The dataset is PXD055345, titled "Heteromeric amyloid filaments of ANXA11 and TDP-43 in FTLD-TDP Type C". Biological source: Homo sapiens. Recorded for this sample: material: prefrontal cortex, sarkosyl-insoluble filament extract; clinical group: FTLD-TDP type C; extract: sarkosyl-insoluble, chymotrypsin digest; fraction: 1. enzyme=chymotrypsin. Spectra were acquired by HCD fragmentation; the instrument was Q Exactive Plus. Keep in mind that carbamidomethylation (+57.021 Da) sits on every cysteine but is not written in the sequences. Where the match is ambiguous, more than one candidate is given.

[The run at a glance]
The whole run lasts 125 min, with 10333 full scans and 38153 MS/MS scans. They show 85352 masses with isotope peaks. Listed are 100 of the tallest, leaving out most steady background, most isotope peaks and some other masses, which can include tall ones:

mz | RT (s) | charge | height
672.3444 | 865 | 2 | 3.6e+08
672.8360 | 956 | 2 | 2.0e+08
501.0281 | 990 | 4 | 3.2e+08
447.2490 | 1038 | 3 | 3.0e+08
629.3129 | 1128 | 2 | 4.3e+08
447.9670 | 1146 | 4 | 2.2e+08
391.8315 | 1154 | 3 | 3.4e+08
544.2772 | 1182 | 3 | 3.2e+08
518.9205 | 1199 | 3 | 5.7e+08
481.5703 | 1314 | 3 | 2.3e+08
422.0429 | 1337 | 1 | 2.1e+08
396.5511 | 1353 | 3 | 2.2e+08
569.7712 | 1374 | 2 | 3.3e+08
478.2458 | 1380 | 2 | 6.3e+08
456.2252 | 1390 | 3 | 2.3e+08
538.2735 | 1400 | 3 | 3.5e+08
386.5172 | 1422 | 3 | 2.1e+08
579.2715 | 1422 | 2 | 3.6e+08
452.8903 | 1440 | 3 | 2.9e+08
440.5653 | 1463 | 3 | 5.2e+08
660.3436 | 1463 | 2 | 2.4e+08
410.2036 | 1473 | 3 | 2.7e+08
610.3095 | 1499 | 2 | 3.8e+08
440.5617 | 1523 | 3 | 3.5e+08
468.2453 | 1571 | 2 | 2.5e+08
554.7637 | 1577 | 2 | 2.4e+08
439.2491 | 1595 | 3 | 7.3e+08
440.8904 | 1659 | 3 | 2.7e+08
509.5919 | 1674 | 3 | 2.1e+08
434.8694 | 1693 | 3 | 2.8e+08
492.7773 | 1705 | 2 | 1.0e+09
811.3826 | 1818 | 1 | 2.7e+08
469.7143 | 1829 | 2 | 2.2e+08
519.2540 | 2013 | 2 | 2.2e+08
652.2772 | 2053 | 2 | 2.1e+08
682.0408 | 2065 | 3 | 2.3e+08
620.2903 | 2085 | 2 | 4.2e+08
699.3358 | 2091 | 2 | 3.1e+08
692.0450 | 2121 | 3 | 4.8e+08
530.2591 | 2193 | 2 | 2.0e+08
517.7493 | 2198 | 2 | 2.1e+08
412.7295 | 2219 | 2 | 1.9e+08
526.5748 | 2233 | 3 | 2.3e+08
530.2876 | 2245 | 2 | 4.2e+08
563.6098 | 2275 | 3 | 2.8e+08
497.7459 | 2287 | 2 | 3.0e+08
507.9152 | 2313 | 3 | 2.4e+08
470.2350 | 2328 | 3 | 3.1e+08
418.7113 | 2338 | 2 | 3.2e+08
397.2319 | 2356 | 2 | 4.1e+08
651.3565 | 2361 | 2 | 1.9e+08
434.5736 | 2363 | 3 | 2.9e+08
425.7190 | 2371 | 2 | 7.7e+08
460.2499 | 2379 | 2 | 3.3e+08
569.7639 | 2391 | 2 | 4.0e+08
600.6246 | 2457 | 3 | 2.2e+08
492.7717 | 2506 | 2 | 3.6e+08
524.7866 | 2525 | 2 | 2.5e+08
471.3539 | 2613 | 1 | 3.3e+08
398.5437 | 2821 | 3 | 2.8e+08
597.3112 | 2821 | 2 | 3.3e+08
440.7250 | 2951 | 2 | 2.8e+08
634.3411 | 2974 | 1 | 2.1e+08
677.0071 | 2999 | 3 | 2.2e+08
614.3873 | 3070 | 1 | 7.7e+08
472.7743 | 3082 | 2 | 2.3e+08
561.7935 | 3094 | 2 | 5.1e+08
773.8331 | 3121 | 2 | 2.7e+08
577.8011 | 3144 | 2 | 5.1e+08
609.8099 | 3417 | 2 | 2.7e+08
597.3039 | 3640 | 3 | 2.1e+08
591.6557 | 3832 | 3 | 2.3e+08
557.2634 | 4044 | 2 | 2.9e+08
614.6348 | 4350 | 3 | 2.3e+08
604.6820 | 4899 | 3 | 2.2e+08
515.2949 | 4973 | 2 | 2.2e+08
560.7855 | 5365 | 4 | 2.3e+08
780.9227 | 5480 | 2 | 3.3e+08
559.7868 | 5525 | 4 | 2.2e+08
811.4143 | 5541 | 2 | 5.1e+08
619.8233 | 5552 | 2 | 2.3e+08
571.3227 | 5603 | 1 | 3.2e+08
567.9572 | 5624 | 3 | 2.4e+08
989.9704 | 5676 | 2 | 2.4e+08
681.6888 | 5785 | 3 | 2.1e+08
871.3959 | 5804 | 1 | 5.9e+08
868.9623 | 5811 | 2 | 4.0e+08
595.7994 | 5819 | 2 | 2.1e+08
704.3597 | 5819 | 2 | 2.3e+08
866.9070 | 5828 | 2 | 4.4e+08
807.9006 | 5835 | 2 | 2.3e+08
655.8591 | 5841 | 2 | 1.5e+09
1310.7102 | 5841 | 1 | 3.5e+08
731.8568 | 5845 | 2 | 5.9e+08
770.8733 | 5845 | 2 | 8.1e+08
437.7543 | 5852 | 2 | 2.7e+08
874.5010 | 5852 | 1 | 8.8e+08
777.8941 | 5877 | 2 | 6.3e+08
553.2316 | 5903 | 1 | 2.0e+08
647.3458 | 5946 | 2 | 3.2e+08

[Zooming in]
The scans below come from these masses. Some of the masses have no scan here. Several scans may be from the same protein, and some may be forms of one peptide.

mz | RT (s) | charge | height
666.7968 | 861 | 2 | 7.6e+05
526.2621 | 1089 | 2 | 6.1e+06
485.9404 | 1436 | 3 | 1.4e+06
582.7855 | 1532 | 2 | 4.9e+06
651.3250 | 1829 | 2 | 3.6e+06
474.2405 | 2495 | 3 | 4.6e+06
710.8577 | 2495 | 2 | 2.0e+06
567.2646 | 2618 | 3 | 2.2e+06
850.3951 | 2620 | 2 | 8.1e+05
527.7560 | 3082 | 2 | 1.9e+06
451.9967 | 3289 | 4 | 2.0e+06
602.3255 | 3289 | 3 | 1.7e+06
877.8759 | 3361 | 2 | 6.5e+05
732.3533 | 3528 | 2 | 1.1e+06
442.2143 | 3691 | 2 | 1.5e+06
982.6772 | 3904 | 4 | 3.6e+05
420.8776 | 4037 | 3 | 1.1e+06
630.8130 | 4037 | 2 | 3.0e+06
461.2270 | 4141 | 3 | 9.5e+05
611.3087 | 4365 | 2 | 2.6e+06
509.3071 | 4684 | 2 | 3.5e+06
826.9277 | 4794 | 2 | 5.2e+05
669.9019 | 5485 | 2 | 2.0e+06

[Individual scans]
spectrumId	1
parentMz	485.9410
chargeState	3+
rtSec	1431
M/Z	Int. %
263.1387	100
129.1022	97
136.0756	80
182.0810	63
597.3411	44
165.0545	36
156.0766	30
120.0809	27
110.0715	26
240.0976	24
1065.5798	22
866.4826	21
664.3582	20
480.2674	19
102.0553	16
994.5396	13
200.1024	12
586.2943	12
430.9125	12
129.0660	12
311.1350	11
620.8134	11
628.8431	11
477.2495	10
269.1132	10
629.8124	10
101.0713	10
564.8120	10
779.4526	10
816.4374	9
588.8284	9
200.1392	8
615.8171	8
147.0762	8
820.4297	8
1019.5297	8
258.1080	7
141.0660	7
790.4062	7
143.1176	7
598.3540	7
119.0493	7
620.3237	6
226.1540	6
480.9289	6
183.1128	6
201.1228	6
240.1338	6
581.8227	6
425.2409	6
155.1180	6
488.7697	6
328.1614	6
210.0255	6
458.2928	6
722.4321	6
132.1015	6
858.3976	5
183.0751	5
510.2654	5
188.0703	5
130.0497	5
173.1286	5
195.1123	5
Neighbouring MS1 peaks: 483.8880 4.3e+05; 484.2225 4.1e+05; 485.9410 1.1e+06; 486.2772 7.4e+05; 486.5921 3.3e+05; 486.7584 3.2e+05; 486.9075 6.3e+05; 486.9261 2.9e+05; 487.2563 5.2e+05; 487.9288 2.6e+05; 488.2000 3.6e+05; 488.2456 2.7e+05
Match: KAQSGPVRSGPKPF (good, 90%)
Interpreted peaks:
101.0713 → Imm-Q
120.0809 → Imm-F
183.1128 → b2-NH3
200.1392 → b2
263.1387 → y2
480.2674 → precursor-NH3^3
564.8120 → y11^2
588.8284 → b12-NH3^2
597.3411 → b12^2
620.3237 → y12-NH3^2
628.8431 → y12^2
664.3582 → y13^2
1065.5798 → b11

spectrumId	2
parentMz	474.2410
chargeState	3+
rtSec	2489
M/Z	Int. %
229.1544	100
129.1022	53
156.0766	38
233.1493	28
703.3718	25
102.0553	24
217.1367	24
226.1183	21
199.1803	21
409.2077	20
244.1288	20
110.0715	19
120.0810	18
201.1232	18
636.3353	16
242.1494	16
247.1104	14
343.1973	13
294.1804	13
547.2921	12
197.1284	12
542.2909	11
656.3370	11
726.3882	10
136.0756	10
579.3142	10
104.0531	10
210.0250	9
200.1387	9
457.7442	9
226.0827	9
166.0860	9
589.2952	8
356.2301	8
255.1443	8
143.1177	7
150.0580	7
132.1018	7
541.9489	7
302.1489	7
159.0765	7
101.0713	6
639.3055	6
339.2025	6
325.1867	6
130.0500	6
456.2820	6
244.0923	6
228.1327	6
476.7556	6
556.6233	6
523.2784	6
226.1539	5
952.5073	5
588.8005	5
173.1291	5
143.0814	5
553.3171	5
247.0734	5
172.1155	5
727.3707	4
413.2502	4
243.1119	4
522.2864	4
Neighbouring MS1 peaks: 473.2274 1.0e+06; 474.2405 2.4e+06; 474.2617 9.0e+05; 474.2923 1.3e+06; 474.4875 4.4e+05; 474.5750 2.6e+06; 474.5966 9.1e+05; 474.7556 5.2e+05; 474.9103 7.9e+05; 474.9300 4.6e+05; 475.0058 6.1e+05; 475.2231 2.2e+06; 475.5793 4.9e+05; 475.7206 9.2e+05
Match: KNIGENEGGIDKF (firm, 99%)
Interpreted peaks:
102.0553 → Imm-E
120.0810 → Imm-F
166.0860 → y1
226.1183 → b2-NH3
294.1804 → y2
339.2025 → b3-NH3
356.2301 → b3
409.2077 → y3
413.2502 → b4
522.2864 → y4
542.2909 → b5
579.3142 → y5
636.3353 → y6
639.3055 → b6-NH3
656.3370 → b6

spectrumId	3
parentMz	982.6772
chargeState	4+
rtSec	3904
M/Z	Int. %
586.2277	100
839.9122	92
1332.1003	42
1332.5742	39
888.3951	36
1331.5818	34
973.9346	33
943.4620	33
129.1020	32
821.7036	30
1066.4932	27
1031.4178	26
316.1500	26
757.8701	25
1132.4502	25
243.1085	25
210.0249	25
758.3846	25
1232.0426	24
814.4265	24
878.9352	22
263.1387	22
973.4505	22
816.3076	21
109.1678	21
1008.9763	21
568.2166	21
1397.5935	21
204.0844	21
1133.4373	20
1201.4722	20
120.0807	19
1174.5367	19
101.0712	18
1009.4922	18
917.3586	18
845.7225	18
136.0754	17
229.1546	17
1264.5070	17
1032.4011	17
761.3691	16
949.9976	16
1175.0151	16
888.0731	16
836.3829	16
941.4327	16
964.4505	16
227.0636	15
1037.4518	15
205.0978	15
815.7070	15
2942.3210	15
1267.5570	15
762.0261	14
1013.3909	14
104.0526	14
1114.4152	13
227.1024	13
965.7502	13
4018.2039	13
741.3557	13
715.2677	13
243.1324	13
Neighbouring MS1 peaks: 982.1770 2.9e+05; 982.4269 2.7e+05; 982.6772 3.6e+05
Match: ATRSKAQRGNSVEELEEMDSQ(+0.98)DAEMTNTTEPMDHS with an M+2 precursor (good, 90%)
Interpreted peaks:
101.0712 → Imm-Q
104.0526 → Imm-M
227.1024 → internal EP
243.1085 → y2
243.1324 → internal EL
316.1500 → internal SVE
568.2166 → y5-H2O
586.2277 → y5
715.2677 → y6
757.8701 → b14^2
814.4265 → b15^2
816.3076 → y7
821.7036 → b22^3
878.9352 → b16^2
888.3951 → b24^3
917.3586 → y8
943.4620 → b17^2
965.7502 → b26^3
1008.9763 → b18^2
1013.3909 → y9-H2O
1031.4178 → y9
1037.4518 → b28^3
1066.4932 → b19^2
1132.4502 → y10
1174.5367 → b21^2
1232.0426 → b22^2
1267.5570 → b23^2
1332.1003 → b24^2
1397.5935 → b25^2

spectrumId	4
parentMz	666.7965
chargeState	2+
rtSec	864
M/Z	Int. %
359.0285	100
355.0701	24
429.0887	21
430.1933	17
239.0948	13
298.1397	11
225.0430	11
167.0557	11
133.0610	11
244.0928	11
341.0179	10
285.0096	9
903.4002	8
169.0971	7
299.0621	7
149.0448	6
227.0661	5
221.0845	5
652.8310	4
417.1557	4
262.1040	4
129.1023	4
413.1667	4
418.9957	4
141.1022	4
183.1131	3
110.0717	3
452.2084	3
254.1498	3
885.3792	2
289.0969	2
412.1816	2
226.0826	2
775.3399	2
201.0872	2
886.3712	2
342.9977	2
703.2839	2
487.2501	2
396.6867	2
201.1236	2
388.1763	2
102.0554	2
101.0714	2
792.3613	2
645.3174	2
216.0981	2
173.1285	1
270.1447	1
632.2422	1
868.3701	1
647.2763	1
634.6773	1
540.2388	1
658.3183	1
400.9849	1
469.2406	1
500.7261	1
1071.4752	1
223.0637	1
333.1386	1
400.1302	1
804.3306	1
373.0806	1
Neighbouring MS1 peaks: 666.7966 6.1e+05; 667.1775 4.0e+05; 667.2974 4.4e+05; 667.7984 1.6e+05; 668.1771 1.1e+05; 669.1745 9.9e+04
Match: VTASQCQQPAEN (firm, 99%)
Interpreted peaks:
101.0714 → Imm-Q
102.0554 → Imm-E
133.0610 → y1
173.1285 → a2
183.1131 → b2-H2O
201.1236 → b2
244.0928 → y2-H2O
254.1498 → b3-H2O
262.1040 → y2
298.1397 → internal PAE
333.1386 → y3
412.1816 → y4-H2O
413.1667 → y4-NH3
417.1557 → internal QCQ
430.1933 → y4
469.2406 → b5-H2O
487.2501 → b5
540.2388 → y5-H2O
647.2763 → b6
775.3399 → b7
885.3792 → b8-H2O
886.3712 → b8-NH3
903.4002 → b8
1071.4752 → b10

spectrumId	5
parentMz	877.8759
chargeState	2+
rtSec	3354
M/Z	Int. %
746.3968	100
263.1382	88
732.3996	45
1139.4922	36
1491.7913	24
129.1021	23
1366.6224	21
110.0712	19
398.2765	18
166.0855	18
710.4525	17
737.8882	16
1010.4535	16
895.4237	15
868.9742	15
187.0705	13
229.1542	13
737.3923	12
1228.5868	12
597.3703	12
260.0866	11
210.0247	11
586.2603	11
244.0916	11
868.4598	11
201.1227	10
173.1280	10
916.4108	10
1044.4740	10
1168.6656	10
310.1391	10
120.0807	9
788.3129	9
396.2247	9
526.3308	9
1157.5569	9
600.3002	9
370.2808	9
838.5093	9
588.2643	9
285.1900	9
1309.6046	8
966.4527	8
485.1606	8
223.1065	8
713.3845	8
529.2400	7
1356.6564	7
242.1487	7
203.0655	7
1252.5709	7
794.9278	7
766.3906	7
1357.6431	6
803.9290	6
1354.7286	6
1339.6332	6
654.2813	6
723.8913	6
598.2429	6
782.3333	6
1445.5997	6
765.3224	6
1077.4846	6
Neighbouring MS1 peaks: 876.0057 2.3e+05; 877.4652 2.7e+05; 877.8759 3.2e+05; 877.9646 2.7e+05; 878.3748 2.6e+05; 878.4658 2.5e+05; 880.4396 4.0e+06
Match: SDGEGGIEDENRSVSGF (firm, 99%)
Interpreted peaks:
120.0807 → Imm-F
166.0855 → y1
203.0655 → b2
223.1065 → y2
244.0916 → internal GEG
260.0866 → b3
310.1391 → y3
485.1606 → b6-H2O
598.2429 → b7-H2O
766.3906 → y7
895.4237 → y8
1010.4535 → y9
1139.4922 → y10
1252.5709 → y11
1309.6046 → y12
1366.6224 → y13
1445.5997 → b14
Likely co-fragmented peptide: KGVIQAIQKSDEGHPF, charge 2, m/z 877.47; its peaks: y2 263.1382, b3 285.1900, b4 398.2765, b5 526.3308, y5 586.2603, b6 597.3703, b7 710.4525, y7 788.3129, b8 838.5093, y8 916.4108, y9 1044.4740, y10 1157.5569, b11 1168.6656, y11 1228.5868, b13 1354.7286, y12 1356.6564, b14 1491.7913

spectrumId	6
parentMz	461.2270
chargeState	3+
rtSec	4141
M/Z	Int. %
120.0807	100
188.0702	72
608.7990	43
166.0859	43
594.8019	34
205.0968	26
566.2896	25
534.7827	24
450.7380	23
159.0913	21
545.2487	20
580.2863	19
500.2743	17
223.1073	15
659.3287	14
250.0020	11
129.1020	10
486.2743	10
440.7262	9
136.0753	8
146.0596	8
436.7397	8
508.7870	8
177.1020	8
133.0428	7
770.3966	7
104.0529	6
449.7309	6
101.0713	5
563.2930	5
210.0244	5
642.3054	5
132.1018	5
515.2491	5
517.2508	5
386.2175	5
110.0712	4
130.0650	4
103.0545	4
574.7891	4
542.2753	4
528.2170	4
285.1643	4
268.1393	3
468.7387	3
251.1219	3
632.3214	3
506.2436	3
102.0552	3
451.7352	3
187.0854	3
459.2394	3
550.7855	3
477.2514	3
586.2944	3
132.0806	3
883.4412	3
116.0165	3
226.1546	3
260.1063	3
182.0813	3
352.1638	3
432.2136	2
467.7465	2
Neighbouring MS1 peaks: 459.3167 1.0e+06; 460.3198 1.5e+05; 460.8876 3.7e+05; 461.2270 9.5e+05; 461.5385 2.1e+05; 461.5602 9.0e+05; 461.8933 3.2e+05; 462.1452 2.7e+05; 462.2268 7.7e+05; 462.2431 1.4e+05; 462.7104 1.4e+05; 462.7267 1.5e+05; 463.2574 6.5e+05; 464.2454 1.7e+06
Match: VRDMIREVCGF (firm, 99%)
Interpreted peaks:
102.0552 → Imm-E
104.0529 → Imm-M
120.0807 → b2-NH3^2
133.0428 → Imm-C(cam)
166.0859 → y1
177.1020 → b3-H2O^2
205.0968 → y2-H2O
223.1073 → y2
260.1063 → internal VC
386.2175 → b6^2
450.7380 → b7^2
500.2743 → b8^2
506.2436 → y8^2
545.2487 → internal REVC
580.2863 → b9^2
608.7990 → b10^2
883.4412 → b7-NH3

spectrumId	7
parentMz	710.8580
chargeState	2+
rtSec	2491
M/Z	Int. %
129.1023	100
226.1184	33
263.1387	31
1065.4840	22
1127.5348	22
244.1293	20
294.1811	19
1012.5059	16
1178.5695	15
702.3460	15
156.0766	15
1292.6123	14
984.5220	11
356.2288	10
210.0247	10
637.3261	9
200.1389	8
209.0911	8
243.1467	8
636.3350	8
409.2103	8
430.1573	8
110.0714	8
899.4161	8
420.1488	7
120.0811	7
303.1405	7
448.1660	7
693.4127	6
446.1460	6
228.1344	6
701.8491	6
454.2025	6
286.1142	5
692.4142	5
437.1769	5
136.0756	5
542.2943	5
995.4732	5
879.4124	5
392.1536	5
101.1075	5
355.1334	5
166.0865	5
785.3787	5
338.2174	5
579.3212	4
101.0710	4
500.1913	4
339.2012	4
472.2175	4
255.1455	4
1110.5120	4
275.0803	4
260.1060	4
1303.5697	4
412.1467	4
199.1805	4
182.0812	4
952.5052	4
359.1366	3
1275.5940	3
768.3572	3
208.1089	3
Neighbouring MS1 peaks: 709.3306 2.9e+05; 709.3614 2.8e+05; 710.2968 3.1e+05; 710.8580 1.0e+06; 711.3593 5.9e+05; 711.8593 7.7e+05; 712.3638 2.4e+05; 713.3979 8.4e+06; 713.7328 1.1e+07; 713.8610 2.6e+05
The same neutral mass as scan 2, at another charge and at about the same time. Shared peaks include that scan's b3, b5, y1, y2, y3 and y6.
Match: KNIGENEGGIDKF (firm, 99%)
Interpreted peaks:
101.1075 → a1
120.0811 → Imm-F
166.0865 → y1
200.1389 → internal NI-CO
226.1184 → b2-NH3
228.1344 → internal NI
243.1467 → b2
244.1293 → internal DK
294.1811 → y2
338.2174 → b3-H2O
339.2012 → b3-NH3
356.2288 → b3
409.2103 → y3
430.1573 → internal GENE
542.2943 → b5
636.3350 → y6
701.8491 → precursor-H2O^2
702.3460 → precursor-NH3^2
768.3572 → b7-NH3
785.3787 → b7
899.4161 → b9
995.4732 → b10-NH3
1012.5059 → b10
1065.4840 → y10
1110.5120 → b11-NH3
1127.5348 → b11
1178.5695 → y11
1275.5940 → y12-NH3
1292.6123 → y12

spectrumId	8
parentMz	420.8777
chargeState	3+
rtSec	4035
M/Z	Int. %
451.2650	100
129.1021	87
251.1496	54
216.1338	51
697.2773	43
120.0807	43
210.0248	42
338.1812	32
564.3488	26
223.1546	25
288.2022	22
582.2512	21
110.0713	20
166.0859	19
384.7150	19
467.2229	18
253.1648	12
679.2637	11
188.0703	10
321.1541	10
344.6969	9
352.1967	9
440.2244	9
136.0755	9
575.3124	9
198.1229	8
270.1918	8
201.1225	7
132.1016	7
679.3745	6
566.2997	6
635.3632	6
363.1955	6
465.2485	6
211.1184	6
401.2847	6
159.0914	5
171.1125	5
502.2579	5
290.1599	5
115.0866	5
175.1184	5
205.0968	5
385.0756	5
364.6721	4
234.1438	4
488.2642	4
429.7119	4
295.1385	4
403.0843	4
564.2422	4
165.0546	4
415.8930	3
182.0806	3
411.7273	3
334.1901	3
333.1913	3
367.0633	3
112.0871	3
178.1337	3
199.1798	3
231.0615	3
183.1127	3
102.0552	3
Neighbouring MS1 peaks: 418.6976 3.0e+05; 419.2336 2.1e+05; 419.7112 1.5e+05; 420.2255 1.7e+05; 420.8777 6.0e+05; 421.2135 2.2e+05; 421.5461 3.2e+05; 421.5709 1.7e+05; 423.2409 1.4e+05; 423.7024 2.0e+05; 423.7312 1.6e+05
Match: HLTDDDLLRY (firm, 99%)
Interpreted peaks:
110.0713 → Imm-H
112.0871 → Imm-R-NH3
136.0755 → Imm-Y
182.0806 → y1
223.1546 → a2
231.0615 → internal DD
251.1496 → b2
270.1918 → internal LR
321.1541 → y2-NH3
334.1901 → b3-H2O
338.1812 → y2
352.1967 → b3
451.2650 → y3
467.2229 → b4
564.2422 → b5-H2O
564.3488 → y4
582.2512 → b5
679.2637 → b6-H2O
679.3745 → y5
697.2773 → b6

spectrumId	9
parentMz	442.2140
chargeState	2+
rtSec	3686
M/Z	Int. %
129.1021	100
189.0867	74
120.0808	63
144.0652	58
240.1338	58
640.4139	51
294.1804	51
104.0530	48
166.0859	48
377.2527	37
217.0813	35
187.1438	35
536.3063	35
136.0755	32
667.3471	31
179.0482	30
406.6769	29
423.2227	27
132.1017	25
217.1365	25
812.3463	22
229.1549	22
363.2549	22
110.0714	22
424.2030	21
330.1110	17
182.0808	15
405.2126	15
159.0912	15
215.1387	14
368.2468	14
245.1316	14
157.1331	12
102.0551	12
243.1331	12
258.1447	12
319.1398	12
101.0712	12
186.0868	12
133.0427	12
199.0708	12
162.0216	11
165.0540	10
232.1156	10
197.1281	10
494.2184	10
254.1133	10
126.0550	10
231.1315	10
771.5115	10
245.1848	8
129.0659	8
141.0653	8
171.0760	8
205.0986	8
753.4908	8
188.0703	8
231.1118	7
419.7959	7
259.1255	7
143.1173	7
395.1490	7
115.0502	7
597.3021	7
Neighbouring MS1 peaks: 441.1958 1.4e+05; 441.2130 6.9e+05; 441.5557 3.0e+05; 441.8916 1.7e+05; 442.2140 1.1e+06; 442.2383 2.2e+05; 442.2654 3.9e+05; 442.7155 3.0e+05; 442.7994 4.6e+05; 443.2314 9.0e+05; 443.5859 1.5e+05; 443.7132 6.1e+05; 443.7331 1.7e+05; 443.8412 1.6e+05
Match: DTMIEKF (good, 95%)
Interpreted peaks:
102.0551 → Imm-E
104.0530 → Imm-M
120.0808 → Imm-F
166.0859 → y1
189.0867 → a2
199.0708 → b2-H2O
217.0813 → b2
294.1804 → y2
330.1110 → b3-H2O
405.2126 → y3-H2O
423.2227 → y3
536.3063 → y4
667.3471 → y5

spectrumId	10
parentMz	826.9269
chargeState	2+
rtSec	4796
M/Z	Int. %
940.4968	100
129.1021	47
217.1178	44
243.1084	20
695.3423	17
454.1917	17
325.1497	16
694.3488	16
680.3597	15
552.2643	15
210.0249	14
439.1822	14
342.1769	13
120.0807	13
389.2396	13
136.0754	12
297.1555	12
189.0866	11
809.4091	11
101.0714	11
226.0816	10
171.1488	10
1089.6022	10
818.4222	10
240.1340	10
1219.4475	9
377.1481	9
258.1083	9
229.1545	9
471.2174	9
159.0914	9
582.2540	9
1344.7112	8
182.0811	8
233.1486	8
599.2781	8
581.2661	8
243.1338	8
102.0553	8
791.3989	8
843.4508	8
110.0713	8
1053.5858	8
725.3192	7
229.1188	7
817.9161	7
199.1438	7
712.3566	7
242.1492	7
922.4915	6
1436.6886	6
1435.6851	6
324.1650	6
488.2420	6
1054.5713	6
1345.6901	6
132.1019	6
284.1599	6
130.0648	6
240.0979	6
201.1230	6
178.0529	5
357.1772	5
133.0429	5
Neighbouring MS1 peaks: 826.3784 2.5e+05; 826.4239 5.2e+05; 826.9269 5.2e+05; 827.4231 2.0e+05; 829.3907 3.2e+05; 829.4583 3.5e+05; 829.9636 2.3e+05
Match: QNVEQLPPDEIKEL with an M+1 precursor (good, 90%)
Interpreted peaks:
101.0714 → a1
102.0553 → Imm-E
132.1019 → y1
201.1230 → internal VE-CO
226.0816 → b2-NH3
229.1188 → internal VE
240.0979 → internal EQ-H2O
242.1492 → internal QL
243.1084 → b2
243.1338 → y2-H2O
258.1083 → internal EQ
324.1650 → b3-H2O
325.1497 → b3-NH3
342.1769 → b3
357.1772 → internal VEQ
389.2396 → y3
439.1822 → internal PPDE
454.1917 → b4-NH3
471.2174 → b4
552.2643 → internal PPDEI
581.2661 → b5-H2O
582.2540 → b5-NH3
599.2781 → b5
680.3597 → internal PPDEIK
694.3488 → b6-H2O
712.3566 → b6
791.3989 → b7-H2O
809.4091 → b7
817.9161 → precursor-NH3^2
818.4222 → precursor-NH3^2 13C
843.4508 → y7
922.4915 → y8-H2O
940.4968 → y8
1053.5858 → y9

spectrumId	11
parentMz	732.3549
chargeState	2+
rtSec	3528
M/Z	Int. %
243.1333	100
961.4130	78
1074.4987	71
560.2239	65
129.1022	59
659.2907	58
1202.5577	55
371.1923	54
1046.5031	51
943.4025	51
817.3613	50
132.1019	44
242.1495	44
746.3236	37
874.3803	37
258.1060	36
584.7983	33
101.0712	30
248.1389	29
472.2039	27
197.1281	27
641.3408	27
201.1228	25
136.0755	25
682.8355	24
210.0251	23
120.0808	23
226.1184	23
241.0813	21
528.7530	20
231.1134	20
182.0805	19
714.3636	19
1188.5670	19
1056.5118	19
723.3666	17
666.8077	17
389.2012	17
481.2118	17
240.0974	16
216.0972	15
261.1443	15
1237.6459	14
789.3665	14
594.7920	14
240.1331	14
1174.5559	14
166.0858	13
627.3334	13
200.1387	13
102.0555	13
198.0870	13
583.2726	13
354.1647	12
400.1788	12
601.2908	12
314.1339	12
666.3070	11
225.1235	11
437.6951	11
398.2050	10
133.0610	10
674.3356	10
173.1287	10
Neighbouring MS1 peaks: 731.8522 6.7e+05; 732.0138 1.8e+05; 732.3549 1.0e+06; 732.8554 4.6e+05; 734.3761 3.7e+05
Match: RCQDVSAGSLQEL with an M+1 precursor (firm, 99%)
Interpreted peaks:
101.0712 → Imm-Q
102.0555 → Imm-E
132.1019 → y1
173.1287 → internal SL-CO
198.0870 → internal SAG-H2O
201.1228 → internal SL
216.0972 → internal SAG
240.0974 → internal QE-H2O
242.1495 → internal LQ
243.1333 → y2-H2O
258.1060 → internal QE
261.1443 → y2
371.1923 → y3-H2O
389.2012 → y3
400.1788 → b7-H2O^2
437.6951 → b8^2
472.2039 → b9-H2O^2
481.2118 → b9^2
528.7530 → b10-H2O^2
560.2239 → b4
659.2907 → b5
666.3070 → b12^2
666.8077 → b12^2 13C
746.3236 → b6
789.3665 → a7
817.3613 → b7
874.3803 → b8
943.4025 → b9-H2O
961.4130 → b9
1046.5031 → a10
1074.4987 → b10
1174.5559 → a11
1202.5577 → b11

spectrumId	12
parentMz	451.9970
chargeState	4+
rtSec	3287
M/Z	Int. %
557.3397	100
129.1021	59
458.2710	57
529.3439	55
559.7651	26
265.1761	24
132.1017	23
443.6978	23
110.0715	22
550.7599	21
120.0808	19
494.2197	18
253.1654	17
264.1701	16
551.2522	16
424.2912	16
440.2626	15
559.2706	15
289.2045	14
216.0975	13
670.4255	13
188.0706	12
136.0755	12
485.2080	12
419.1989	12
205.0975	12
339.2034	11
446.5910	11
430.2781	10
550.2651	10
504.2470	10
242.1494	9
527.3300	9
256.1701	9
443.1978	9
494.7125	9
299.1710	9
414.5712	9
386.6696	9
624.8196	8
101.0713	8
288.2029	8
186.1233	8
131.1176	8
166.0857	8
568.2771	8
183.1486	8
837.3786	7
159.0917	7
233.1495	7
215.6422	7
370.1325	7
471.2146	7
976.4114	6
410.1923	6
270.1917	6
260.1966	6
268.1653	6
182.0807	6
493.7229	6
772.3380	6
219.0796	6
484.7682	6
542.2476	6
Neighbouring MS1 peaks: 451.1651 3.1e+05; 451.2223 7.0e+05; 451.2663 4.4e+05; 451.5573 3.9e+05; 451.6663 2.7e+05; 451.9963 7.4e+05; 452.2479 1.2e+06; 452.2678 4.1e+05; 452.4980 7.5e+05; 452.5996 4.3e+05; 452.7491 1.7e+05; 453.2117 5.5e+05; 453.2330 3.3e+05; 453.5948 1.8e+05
Match: LRTSVIQGIHTDHNTL (firm, 99%)
Interpreted peaks:
101.0713 → Imm-Q
110.0715 → Imm-H
132.1017 → y1
186.1233 → b3^2
233.1495 → y2
253.1654 → b2-NH3
270.1917 → b2
299.1710 → internal IQG
410.1923 → y7-H2O^2
419.1989 → y7^2
430.2781 → a4
440.2626 → b4-H2O
458.2710 → b4
504.2470 → y9^2
529.3439 → a5
557.3397 → b5
559.2706 → y10-H2O^2
559.7651 → y10-NH3^2
568.2771 → y10^2
624.8196 → y11^2
670.4255 → b6
837.3786 → y7

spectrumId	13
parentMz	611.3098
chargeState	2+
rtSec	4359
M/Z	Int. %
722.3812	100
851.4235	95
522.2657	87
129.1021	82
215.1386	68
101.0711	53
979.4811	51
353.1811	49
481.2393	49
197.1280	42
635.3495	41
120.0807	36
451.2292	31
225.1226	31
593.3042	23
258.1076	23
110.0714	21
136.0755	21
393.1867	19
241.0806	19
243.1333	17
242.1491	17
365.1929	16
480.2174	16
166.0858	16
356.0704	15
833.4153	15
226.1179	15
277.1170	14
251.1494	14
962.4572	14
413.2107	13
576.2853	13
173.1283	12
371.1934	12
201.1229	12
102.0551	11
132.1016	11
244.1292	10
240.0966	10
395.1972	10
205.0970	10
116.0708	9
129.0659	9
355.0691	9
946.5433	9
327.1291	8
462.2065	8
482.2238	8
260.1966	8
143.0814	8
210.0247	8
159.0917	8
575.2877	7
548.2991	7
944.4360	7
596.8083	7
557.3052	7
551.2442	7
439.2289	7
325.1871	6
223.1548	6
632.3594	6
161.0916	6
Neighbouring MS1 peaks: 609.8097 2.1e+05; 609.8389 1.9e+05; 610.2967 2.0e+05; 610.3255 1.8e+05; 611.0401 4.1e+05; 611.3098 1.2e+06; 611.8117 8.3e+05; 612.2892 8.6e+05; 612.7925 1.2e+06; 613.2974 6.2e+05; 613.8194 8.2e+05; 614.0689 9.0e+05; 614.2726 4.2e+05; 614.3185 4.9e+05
Match: ELQESIAREF (firm, 99%)
Interpreted peaks:
101.0711 → Imm-Q
102.0551 → a1
120.0807 → Imm-F
166.0858 → y1
173.1283 → internal SI-CO
201.1229 → internal SI
215.1386 → a2
225.1226 → b2-H2O
240.0966 → internal QE-H2O
242.1491 → internal LQ
243.1333 → b2
258.1076 → internal QE
277.1170 → y2-H2O
353.1811 → b3-H2O
371.1934 → b3
451.2292 → y3
481.2393 → y8-H2O^2
482.2238 → b4-H2O
522.2657 → y4
635.3495 → y5
722.3812 → y6
833.4153 → y7-H2O
851.4235 → y7
962.4572 → y8-NH3
979.4811 → y8

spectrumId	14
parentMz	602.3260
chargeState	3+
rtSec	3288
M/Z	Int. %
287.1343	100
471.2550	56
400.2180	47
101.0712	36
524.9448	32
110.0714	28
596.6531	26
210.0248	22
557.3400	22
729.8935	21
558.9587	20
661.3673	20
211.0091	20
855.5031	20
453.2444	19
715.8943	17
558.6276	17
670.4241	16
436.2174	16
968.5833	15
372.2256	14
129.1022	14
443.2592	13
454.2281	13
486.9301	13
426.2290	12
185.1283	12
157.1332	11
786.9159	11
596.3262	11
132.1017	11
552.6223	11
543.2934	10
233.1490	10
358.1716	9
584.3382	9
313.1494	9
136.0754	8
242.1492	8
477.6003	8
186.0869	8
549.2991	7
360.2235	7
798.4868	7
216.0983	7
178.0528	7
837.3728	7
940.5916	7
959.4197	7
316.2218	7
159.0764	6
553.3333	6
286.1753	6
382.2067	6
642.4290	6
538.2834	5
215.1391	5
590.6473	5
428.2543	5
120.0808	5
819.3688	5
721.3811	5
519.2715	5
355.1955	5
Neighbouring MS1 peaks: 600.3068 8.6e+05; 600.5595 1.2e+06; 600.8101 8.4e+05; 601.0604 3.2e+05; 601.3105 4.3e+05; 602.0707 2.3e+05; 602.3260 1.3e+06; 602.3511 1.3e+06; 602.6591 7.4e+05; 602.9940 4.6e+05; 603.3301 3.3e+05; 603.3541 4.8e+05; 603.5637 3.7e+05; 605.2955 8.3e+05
The same neutral mass as scan 12, in a different charge state and at about the same time. Shared peaks include scan 12's b5, b6, y1 and y2.
Match: LRTSVIQGIHTDHNTL (firm, 99%)
Interpreted peaks:
101.0712 → Imm-Q
110.0714 → Imm-H
132.1017 → y1
215.1391 → y2-H2O
233.1490 → y2
428.2543 → b8^2
553.3333 → b10^2
557.3400 → b5
596.3262 → precursor-H2O^3
596.6531 → precursor-NH3^3
642.4290 → a6
661.3673 → b12^2
670.4241 → b6
721.3811 → b13-NH3^2
729.8935 → b13^2
786.9159 → b14^2
798.4868 → b7
819.3688 → y7-H2O
855.5031 → b8
940.5916 → a9
968.5833 → b9

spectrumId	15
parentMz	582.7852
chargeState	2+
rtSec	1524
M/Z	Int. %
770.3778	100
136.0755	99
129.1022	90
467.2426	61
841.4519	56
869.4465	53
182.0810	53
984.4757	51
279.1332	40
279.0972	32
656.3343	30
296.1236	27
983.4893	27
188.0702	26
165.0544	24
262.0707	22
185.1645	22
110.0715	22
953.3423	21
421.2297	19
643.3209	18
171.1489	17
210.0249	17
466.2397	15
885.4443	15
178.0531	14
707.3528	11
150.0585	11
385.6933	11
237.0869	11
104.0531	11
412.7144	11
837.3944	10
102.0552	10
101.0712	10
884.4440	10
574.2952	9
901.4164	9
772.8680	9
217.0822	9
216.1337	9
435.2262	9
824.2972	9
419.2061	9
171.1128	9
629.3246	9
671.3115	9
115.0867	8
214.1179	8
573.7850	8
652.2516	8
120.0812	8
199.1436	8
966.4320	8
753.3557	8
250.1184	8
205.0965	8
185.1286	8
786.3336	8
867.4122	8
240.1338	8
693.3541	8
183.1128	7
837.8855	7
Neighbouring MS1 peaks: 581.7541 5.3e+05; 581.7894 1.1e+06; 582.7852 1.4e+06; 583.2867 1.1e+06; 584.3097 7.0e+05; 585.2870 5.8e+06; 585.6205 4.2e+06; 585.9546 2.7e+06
Match: VVREGDNVNY (firm, 99%)
Interpreted peaks:
102.0552 → Imm-E
136.0755 → Imm-Y
171.1489 → a2
182.0810 → y1
199.1436 → b2
279.0972 → y2-NH3
296.1236 → y2
385.6933 → b7^2
435.2262 → b8^2
573.7850 → precursor-H2O^2
656.3343 → b6
753.3557 → b7-NH3
770.3778 → b7
841.4519 → a8
869.4465 → b8
966.4320 → y8
983.4893 → b9

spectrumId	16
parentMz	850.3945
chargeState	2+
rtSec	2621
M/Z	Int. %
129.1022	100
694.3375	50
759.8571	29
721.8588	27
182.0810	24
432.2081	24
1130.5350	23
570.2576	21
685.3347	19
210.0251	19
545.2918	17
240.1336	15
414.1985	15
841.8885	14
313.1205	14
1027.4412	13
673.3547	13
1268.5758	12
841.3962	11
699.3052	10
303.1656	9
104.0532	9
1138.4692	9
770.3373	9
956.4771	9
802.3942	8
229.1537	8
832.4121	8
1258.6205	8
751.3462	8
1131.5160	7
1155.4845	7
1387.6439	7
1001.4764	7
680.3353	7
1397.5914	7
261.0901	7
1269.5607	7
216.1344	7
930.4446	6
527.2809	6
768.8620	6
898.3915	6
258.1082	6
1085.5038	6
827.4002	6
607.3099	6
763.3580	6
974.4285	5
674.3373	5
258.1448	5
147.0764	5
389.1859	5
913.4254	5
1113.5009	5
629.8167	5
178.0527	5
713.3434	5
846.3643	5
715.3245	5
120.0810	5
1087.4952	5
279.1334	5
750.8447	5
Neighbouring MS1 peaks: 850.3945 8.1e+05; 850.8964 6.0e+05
Match: SSKELQEQAEKEMY (firm, 99%)
Interpreted peaks:
104.0532 → Imm-M
147.0764 → a2
182.0810 → y1
216.1344 → internal SK
240.1336 → internal KE-H2O
258.1082 → internal QE
258.1448 → internal KE
261.0901 → internal EM
303.1656 → b3
313.1205 → y2
389.1859 → internal KEM
414.1985 → b4-H2O
432.2081 → b4
527.2809 → b5-H2O
545.2918 → b5
570.2576 → y4
629.8167 → b11^2
673.3547 → b6
685.3347 → b12-H2O^2
694.3375 → b12^2
699.3052 → y5
750.8447 → b13-H2O^2
751.3462 → b13-NH3^2
759.8571 → b13^2
763.3580 → y12^2
770.3373 → y6
802.3942 → b7
841.3962 → precursor-H2O^2
841.8885 → precursor-NH3^2
898.3915 → y7
913.4254 → b8-NH3
930.4446 → b8
1001.4764 → b9
1027.4412 → y8
1113.5009 → b10-NH3
1130.5350 → b10
1138.4692 → y9-NH3
1155.4845 → y9
1258.6205 → b11
1268.5758 → y10
1387.6439 → b12

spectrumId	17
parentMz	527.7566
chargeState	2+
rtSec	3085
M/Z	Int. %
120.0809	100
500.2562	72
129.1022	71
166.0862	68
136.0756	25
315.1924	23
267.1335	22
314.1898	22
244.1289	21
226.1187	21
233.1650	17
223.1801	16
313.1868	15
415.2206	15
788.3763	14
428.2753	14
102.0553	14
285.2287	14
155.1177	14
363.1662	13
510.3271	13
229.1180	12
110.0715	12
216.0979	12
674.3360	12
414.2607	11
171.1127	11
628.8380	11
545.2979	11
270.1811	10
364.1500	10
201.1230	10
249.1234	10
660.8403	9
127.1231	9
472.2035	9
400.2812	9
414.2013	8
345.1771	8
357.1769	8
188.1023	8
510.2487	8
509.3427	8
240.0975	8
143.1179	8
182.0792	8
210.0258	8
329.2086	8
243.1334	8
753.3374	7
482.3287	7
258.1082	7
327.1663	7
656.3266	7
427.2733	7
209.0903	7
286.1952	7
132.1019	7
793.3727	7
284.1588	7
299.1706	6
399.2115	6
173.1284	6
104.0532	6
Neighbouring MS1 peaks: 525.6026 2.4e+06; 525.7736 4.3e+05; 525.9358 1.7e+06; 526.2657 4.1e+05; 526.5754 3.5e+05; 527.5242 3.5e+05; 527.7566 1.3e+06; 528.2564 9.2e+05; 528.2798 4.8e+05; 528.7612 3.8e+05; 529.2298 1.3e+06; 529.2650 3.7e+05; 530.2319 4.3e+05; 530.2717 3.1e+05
Match: DKTSLENTF (firm, 99%)
Interpreted peaks:
102.0553 → Imm-E
120.0809 → Imm-F
166.0862 → y1
226.1187 → b2-H2O
244.1289 → b2
249.1234 → y2-H2O
267.1335 → y2
327.1663 → b3-H2O
345.1771 → b3
357.1769 → internal LEN
363.1662 → y3-H2O
364.1500 → y3-NH3
414.2013 → b4-H2O
545.2979 → b5
656.3266 → b6-H2O
674.3360 → b6
788.3763 → b7
793.3727 → y7-H2O

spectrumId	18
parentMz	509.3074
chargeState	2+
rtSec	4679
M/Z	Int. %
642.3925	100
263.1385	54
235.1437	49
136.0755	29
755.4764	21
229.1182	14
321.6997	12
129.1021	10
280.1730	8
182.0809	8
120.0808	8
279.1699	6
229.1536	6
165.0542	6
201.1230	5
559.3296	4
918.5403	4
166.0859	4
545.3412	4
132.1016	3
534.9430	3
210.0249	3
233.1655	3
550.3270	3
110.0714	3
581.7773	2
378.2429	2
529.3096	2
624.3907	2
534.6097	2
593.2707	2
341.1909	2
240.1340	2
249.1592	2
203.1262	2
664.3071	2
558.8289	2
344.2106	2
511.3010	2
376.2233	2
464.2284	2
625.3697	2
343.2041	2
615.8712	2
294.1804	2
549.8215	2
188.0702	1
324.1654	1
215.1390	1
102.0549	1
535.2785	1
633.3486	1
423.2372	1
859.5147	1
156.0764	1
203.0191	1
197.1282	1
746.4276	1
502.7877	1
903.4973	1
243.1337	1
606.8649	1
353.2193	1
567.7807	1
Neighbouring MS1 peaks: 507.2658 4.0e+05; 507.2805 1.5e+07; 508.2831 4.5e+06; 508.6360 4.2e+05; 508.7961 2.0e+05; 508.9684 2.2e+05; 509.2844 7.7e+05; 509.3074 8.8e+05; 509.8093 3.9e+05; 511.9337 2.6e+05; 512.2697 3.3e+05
Match: VYIPSRVAL (good, 95%)
Interpreted peaks:
132.1016 → y1
136.0755 → Imm-Y
235.1437 → a2
263.1385 → b2
321.6997 → y6^2
341.1909 → internal PSR
376.2233 → b3
378.2429 → y7^2
511.3010 → internal PSRVA
545.3412 → y5
625.3697 → y6-NH3
642.3925 → y6
755.4764 → y7
918.5403 → y8

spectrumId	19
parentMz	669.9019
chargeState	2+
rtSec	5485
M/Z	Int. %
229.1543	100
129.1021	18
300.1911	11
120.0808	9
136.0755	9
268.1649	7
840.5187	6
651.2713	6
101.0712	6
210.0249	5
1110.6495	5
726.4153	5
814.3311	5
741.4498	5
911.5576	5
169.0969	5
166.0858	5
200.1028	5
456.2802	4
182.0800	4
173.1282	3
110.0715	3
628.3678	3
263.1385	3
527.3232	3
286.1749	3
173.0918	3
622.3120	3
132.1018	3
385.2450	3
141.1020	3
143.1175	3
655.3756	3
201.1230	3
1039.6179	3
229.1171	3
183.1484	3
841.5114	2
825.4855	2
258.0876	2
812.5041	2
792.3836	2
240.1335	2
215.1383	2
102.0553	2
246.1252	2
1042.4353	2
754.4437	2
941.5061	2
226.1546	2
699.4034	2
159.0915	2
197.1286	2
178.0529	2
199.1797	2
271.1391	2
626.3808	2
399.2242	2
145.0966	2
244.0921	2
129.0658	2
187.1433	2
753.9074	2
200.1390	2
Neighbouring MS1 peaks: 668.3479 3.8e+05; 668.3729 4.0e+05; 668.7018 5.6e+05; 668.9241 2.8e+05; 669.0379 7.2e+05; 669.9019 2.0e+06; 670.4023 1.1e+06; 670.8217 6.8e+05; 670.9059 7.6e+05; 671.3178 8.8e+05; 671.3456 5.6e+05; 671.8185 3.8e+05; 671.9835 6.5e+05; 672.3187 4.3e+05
Match: ATIVKDLVAQAPL (firm, 99%)
Interpreted peaks:
101.0712 → Imm-Q
132.1018 → y1
141.1020 → internal AP-CO
145.0966 → a2
169.0969 → internal AP
173.0918 → b2
187.1433 → internal TI-CO
197.1286 → internal TI-H2O
200.1028 → internal AQ
201.1230 → internal DL-CO
215.1383 → internal TI
229.1171 → internal DL
229.1543 → y2
268.1649 → b3-H2O
271.1391 → internal AQA
286.1749 → b3
300.1911 → y3
385.2450 → b4
399.2242 → internal DLVA
456.2802 → b9^2
527.3232 → y10^2
628.3678 → b6
741.4498 → b7
840.5187 → b8
911.5576 → b9
1039.6179 → b10
1110.6495 → b11

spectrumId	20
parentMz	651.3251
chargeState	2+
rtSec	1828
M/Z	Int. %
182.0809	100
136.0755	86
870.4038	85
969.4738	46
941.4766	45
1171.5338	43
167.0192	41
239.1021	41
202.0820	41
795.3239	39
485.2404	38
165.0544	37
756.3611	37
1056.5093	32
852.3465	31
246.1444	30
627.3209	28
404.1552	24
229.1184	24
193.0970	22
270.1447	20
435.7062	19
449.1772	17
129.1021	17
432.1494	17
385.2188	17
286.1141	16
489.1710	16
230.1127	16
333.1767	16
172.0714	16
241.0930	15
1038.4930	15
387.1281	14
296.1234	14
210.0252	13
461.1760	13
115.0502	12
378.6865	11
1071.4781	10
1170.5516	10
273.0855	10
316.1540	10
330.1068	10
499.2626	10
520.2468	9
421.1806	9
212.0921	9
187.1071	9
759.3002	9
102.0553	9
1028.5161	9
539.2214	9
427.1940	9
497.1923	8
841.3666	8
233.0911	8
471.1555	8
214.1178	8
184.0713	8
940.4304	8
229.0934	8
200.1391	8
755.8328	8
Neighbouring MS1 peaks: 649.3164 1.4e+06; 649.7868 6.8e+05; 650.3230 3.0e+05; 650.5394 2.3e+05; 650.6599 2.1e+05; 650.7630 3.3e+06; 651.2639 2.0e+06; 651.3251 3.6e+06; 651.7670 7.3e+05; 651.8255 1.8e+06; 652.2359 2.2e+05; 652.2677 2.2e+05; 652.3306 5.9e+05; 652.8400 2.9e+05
Match: RVENQENVSNL (firm, 99%)
Interpreted peaks:
102.0553 → Imm-E
229.1184 → y2-NH3
246.1444 → y2
333.1767 → y3
378.6865 → b6^2
385.2188 → b3
427.1940 → b7-NH3^2
435.7062 → b7^2
485.2404 → b8^2
499.2626 → b4
520.2468 → b9-NH3^2
627.3209 → b5
756.3611 → b6
870.4038 → b7
941.4766 → a8
969.4738 → b8
1028.5161 → a9
1038.4930 → b9-H2O
1056.5093 → b9
1170.5516 → b10
Likely co-fragmented peptide: GGGNYGPGGSGGSGGY, charge 2, m/z 650.76; its peaks: b2 115.0502, b3 172.0714, y1 182.0809, y2 239.1021, b4 286.1141, y3 296.1234, b5 449.1772, y10 795.3239, y11 852.3465

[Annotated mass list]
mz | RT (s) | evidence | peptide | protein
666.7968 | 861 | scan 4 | VTASQCQQPAEN | CAP1
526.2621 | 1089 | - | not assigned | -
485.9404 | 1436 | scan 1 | KAQSGPVRSGPKPF | CAP1
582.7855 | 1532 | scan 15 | VVREGDNVNY | GBE1
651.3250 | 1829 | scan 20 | RVENQENVSNL | CAP1
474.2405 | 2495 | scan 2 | KNIGENEGGIDKF | GBE1
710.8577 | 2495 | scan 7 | KNIGENEGGIDKF | GBE1
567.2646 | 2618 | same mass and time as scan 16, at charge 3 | SSKELQEQAEKEMY | VCPIP1
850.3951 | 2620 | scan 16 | SSKELQEQAEKEMY | VCPIP1
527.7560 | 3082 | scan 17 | DKTSLENTF | PTPRZ1
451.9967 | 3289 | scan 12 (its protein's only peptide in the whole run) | LRTSVIQGIHTDHNTL | LYRM7 (rests on one peptide)
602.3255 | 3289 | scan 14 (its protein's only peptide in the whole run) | LRTSVIQGIHTDHNTL | LYRM7 (rests on one peptide)
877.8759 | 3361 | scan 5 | SDGEGGIEDENRSVSGF | NUP205
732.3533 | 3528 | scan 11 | RCQDVSAGSLQEL with an M+1 precursor | NUP205
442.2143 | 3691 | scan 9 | DTMIEKF | PTPRZ1
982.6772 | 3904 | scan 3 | ATRSKAQRGNSVEELEEMDSQ(+0.98)DAEMTNTTEPMDHS with an M+2 precursor | VCPIP1
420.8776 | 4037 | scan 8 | HLTDDDLLRY | GBE1
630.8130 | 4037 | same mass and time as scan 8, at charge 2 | HLTDDDLLRY | GBE1
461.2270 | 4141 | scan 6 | VRDMIREVCGF | RPL36
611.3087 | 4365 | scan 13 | ELQESIAREF | VCPIP1
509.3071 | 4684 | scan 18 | VYIPSRVAL | GBE1
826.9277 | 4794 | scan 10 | QNVEQLPPDEIKEL with an M+1 precursor | NUP205
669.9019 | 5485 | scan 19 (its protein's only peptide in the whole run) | ATIVKDLVAQAPL | MTA2 (rests on one peptide)

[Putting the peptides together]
- Scans 1, 4 and 20: 3 peptides of Adenylyl cyclase-associated protein 1 (CAP1, Q01518). These scans cover residues 88-99, 287-300 and 330-340 of its 475 residues.
- Scans 2, 7, 8, 15 and 18: 4 peptides of 1,4-alpha-glucan-branching enzyme (GBE1, Q04446). These scans cover residues 57-69, 164-173, 568-577 and 685-693 of its 702 residues.
- Scans 3, 13 and 16: 3 peptides of Deubiquitinating protein VCPIP1 (VCPIP1, Q96JH7). These scans cover residues 799-808, 881-894 and 1188-1222 of its 1222 residues.
- Scans 5, 10 and 11: 3 peptides of Nuclear pore complex protein Nup205 (NUP205, Q92621). These scans cover residues 1153-1169, 1661-1673 and 1841-1854 of its 2012 residues.
- Scans 9 and 17: 2 peptides of Receptor-type tyrosine-protein phosphatase zeta (PTPRZ1, P23471). These scans cover residues 86-94 and 340-346 of its 2315 residues.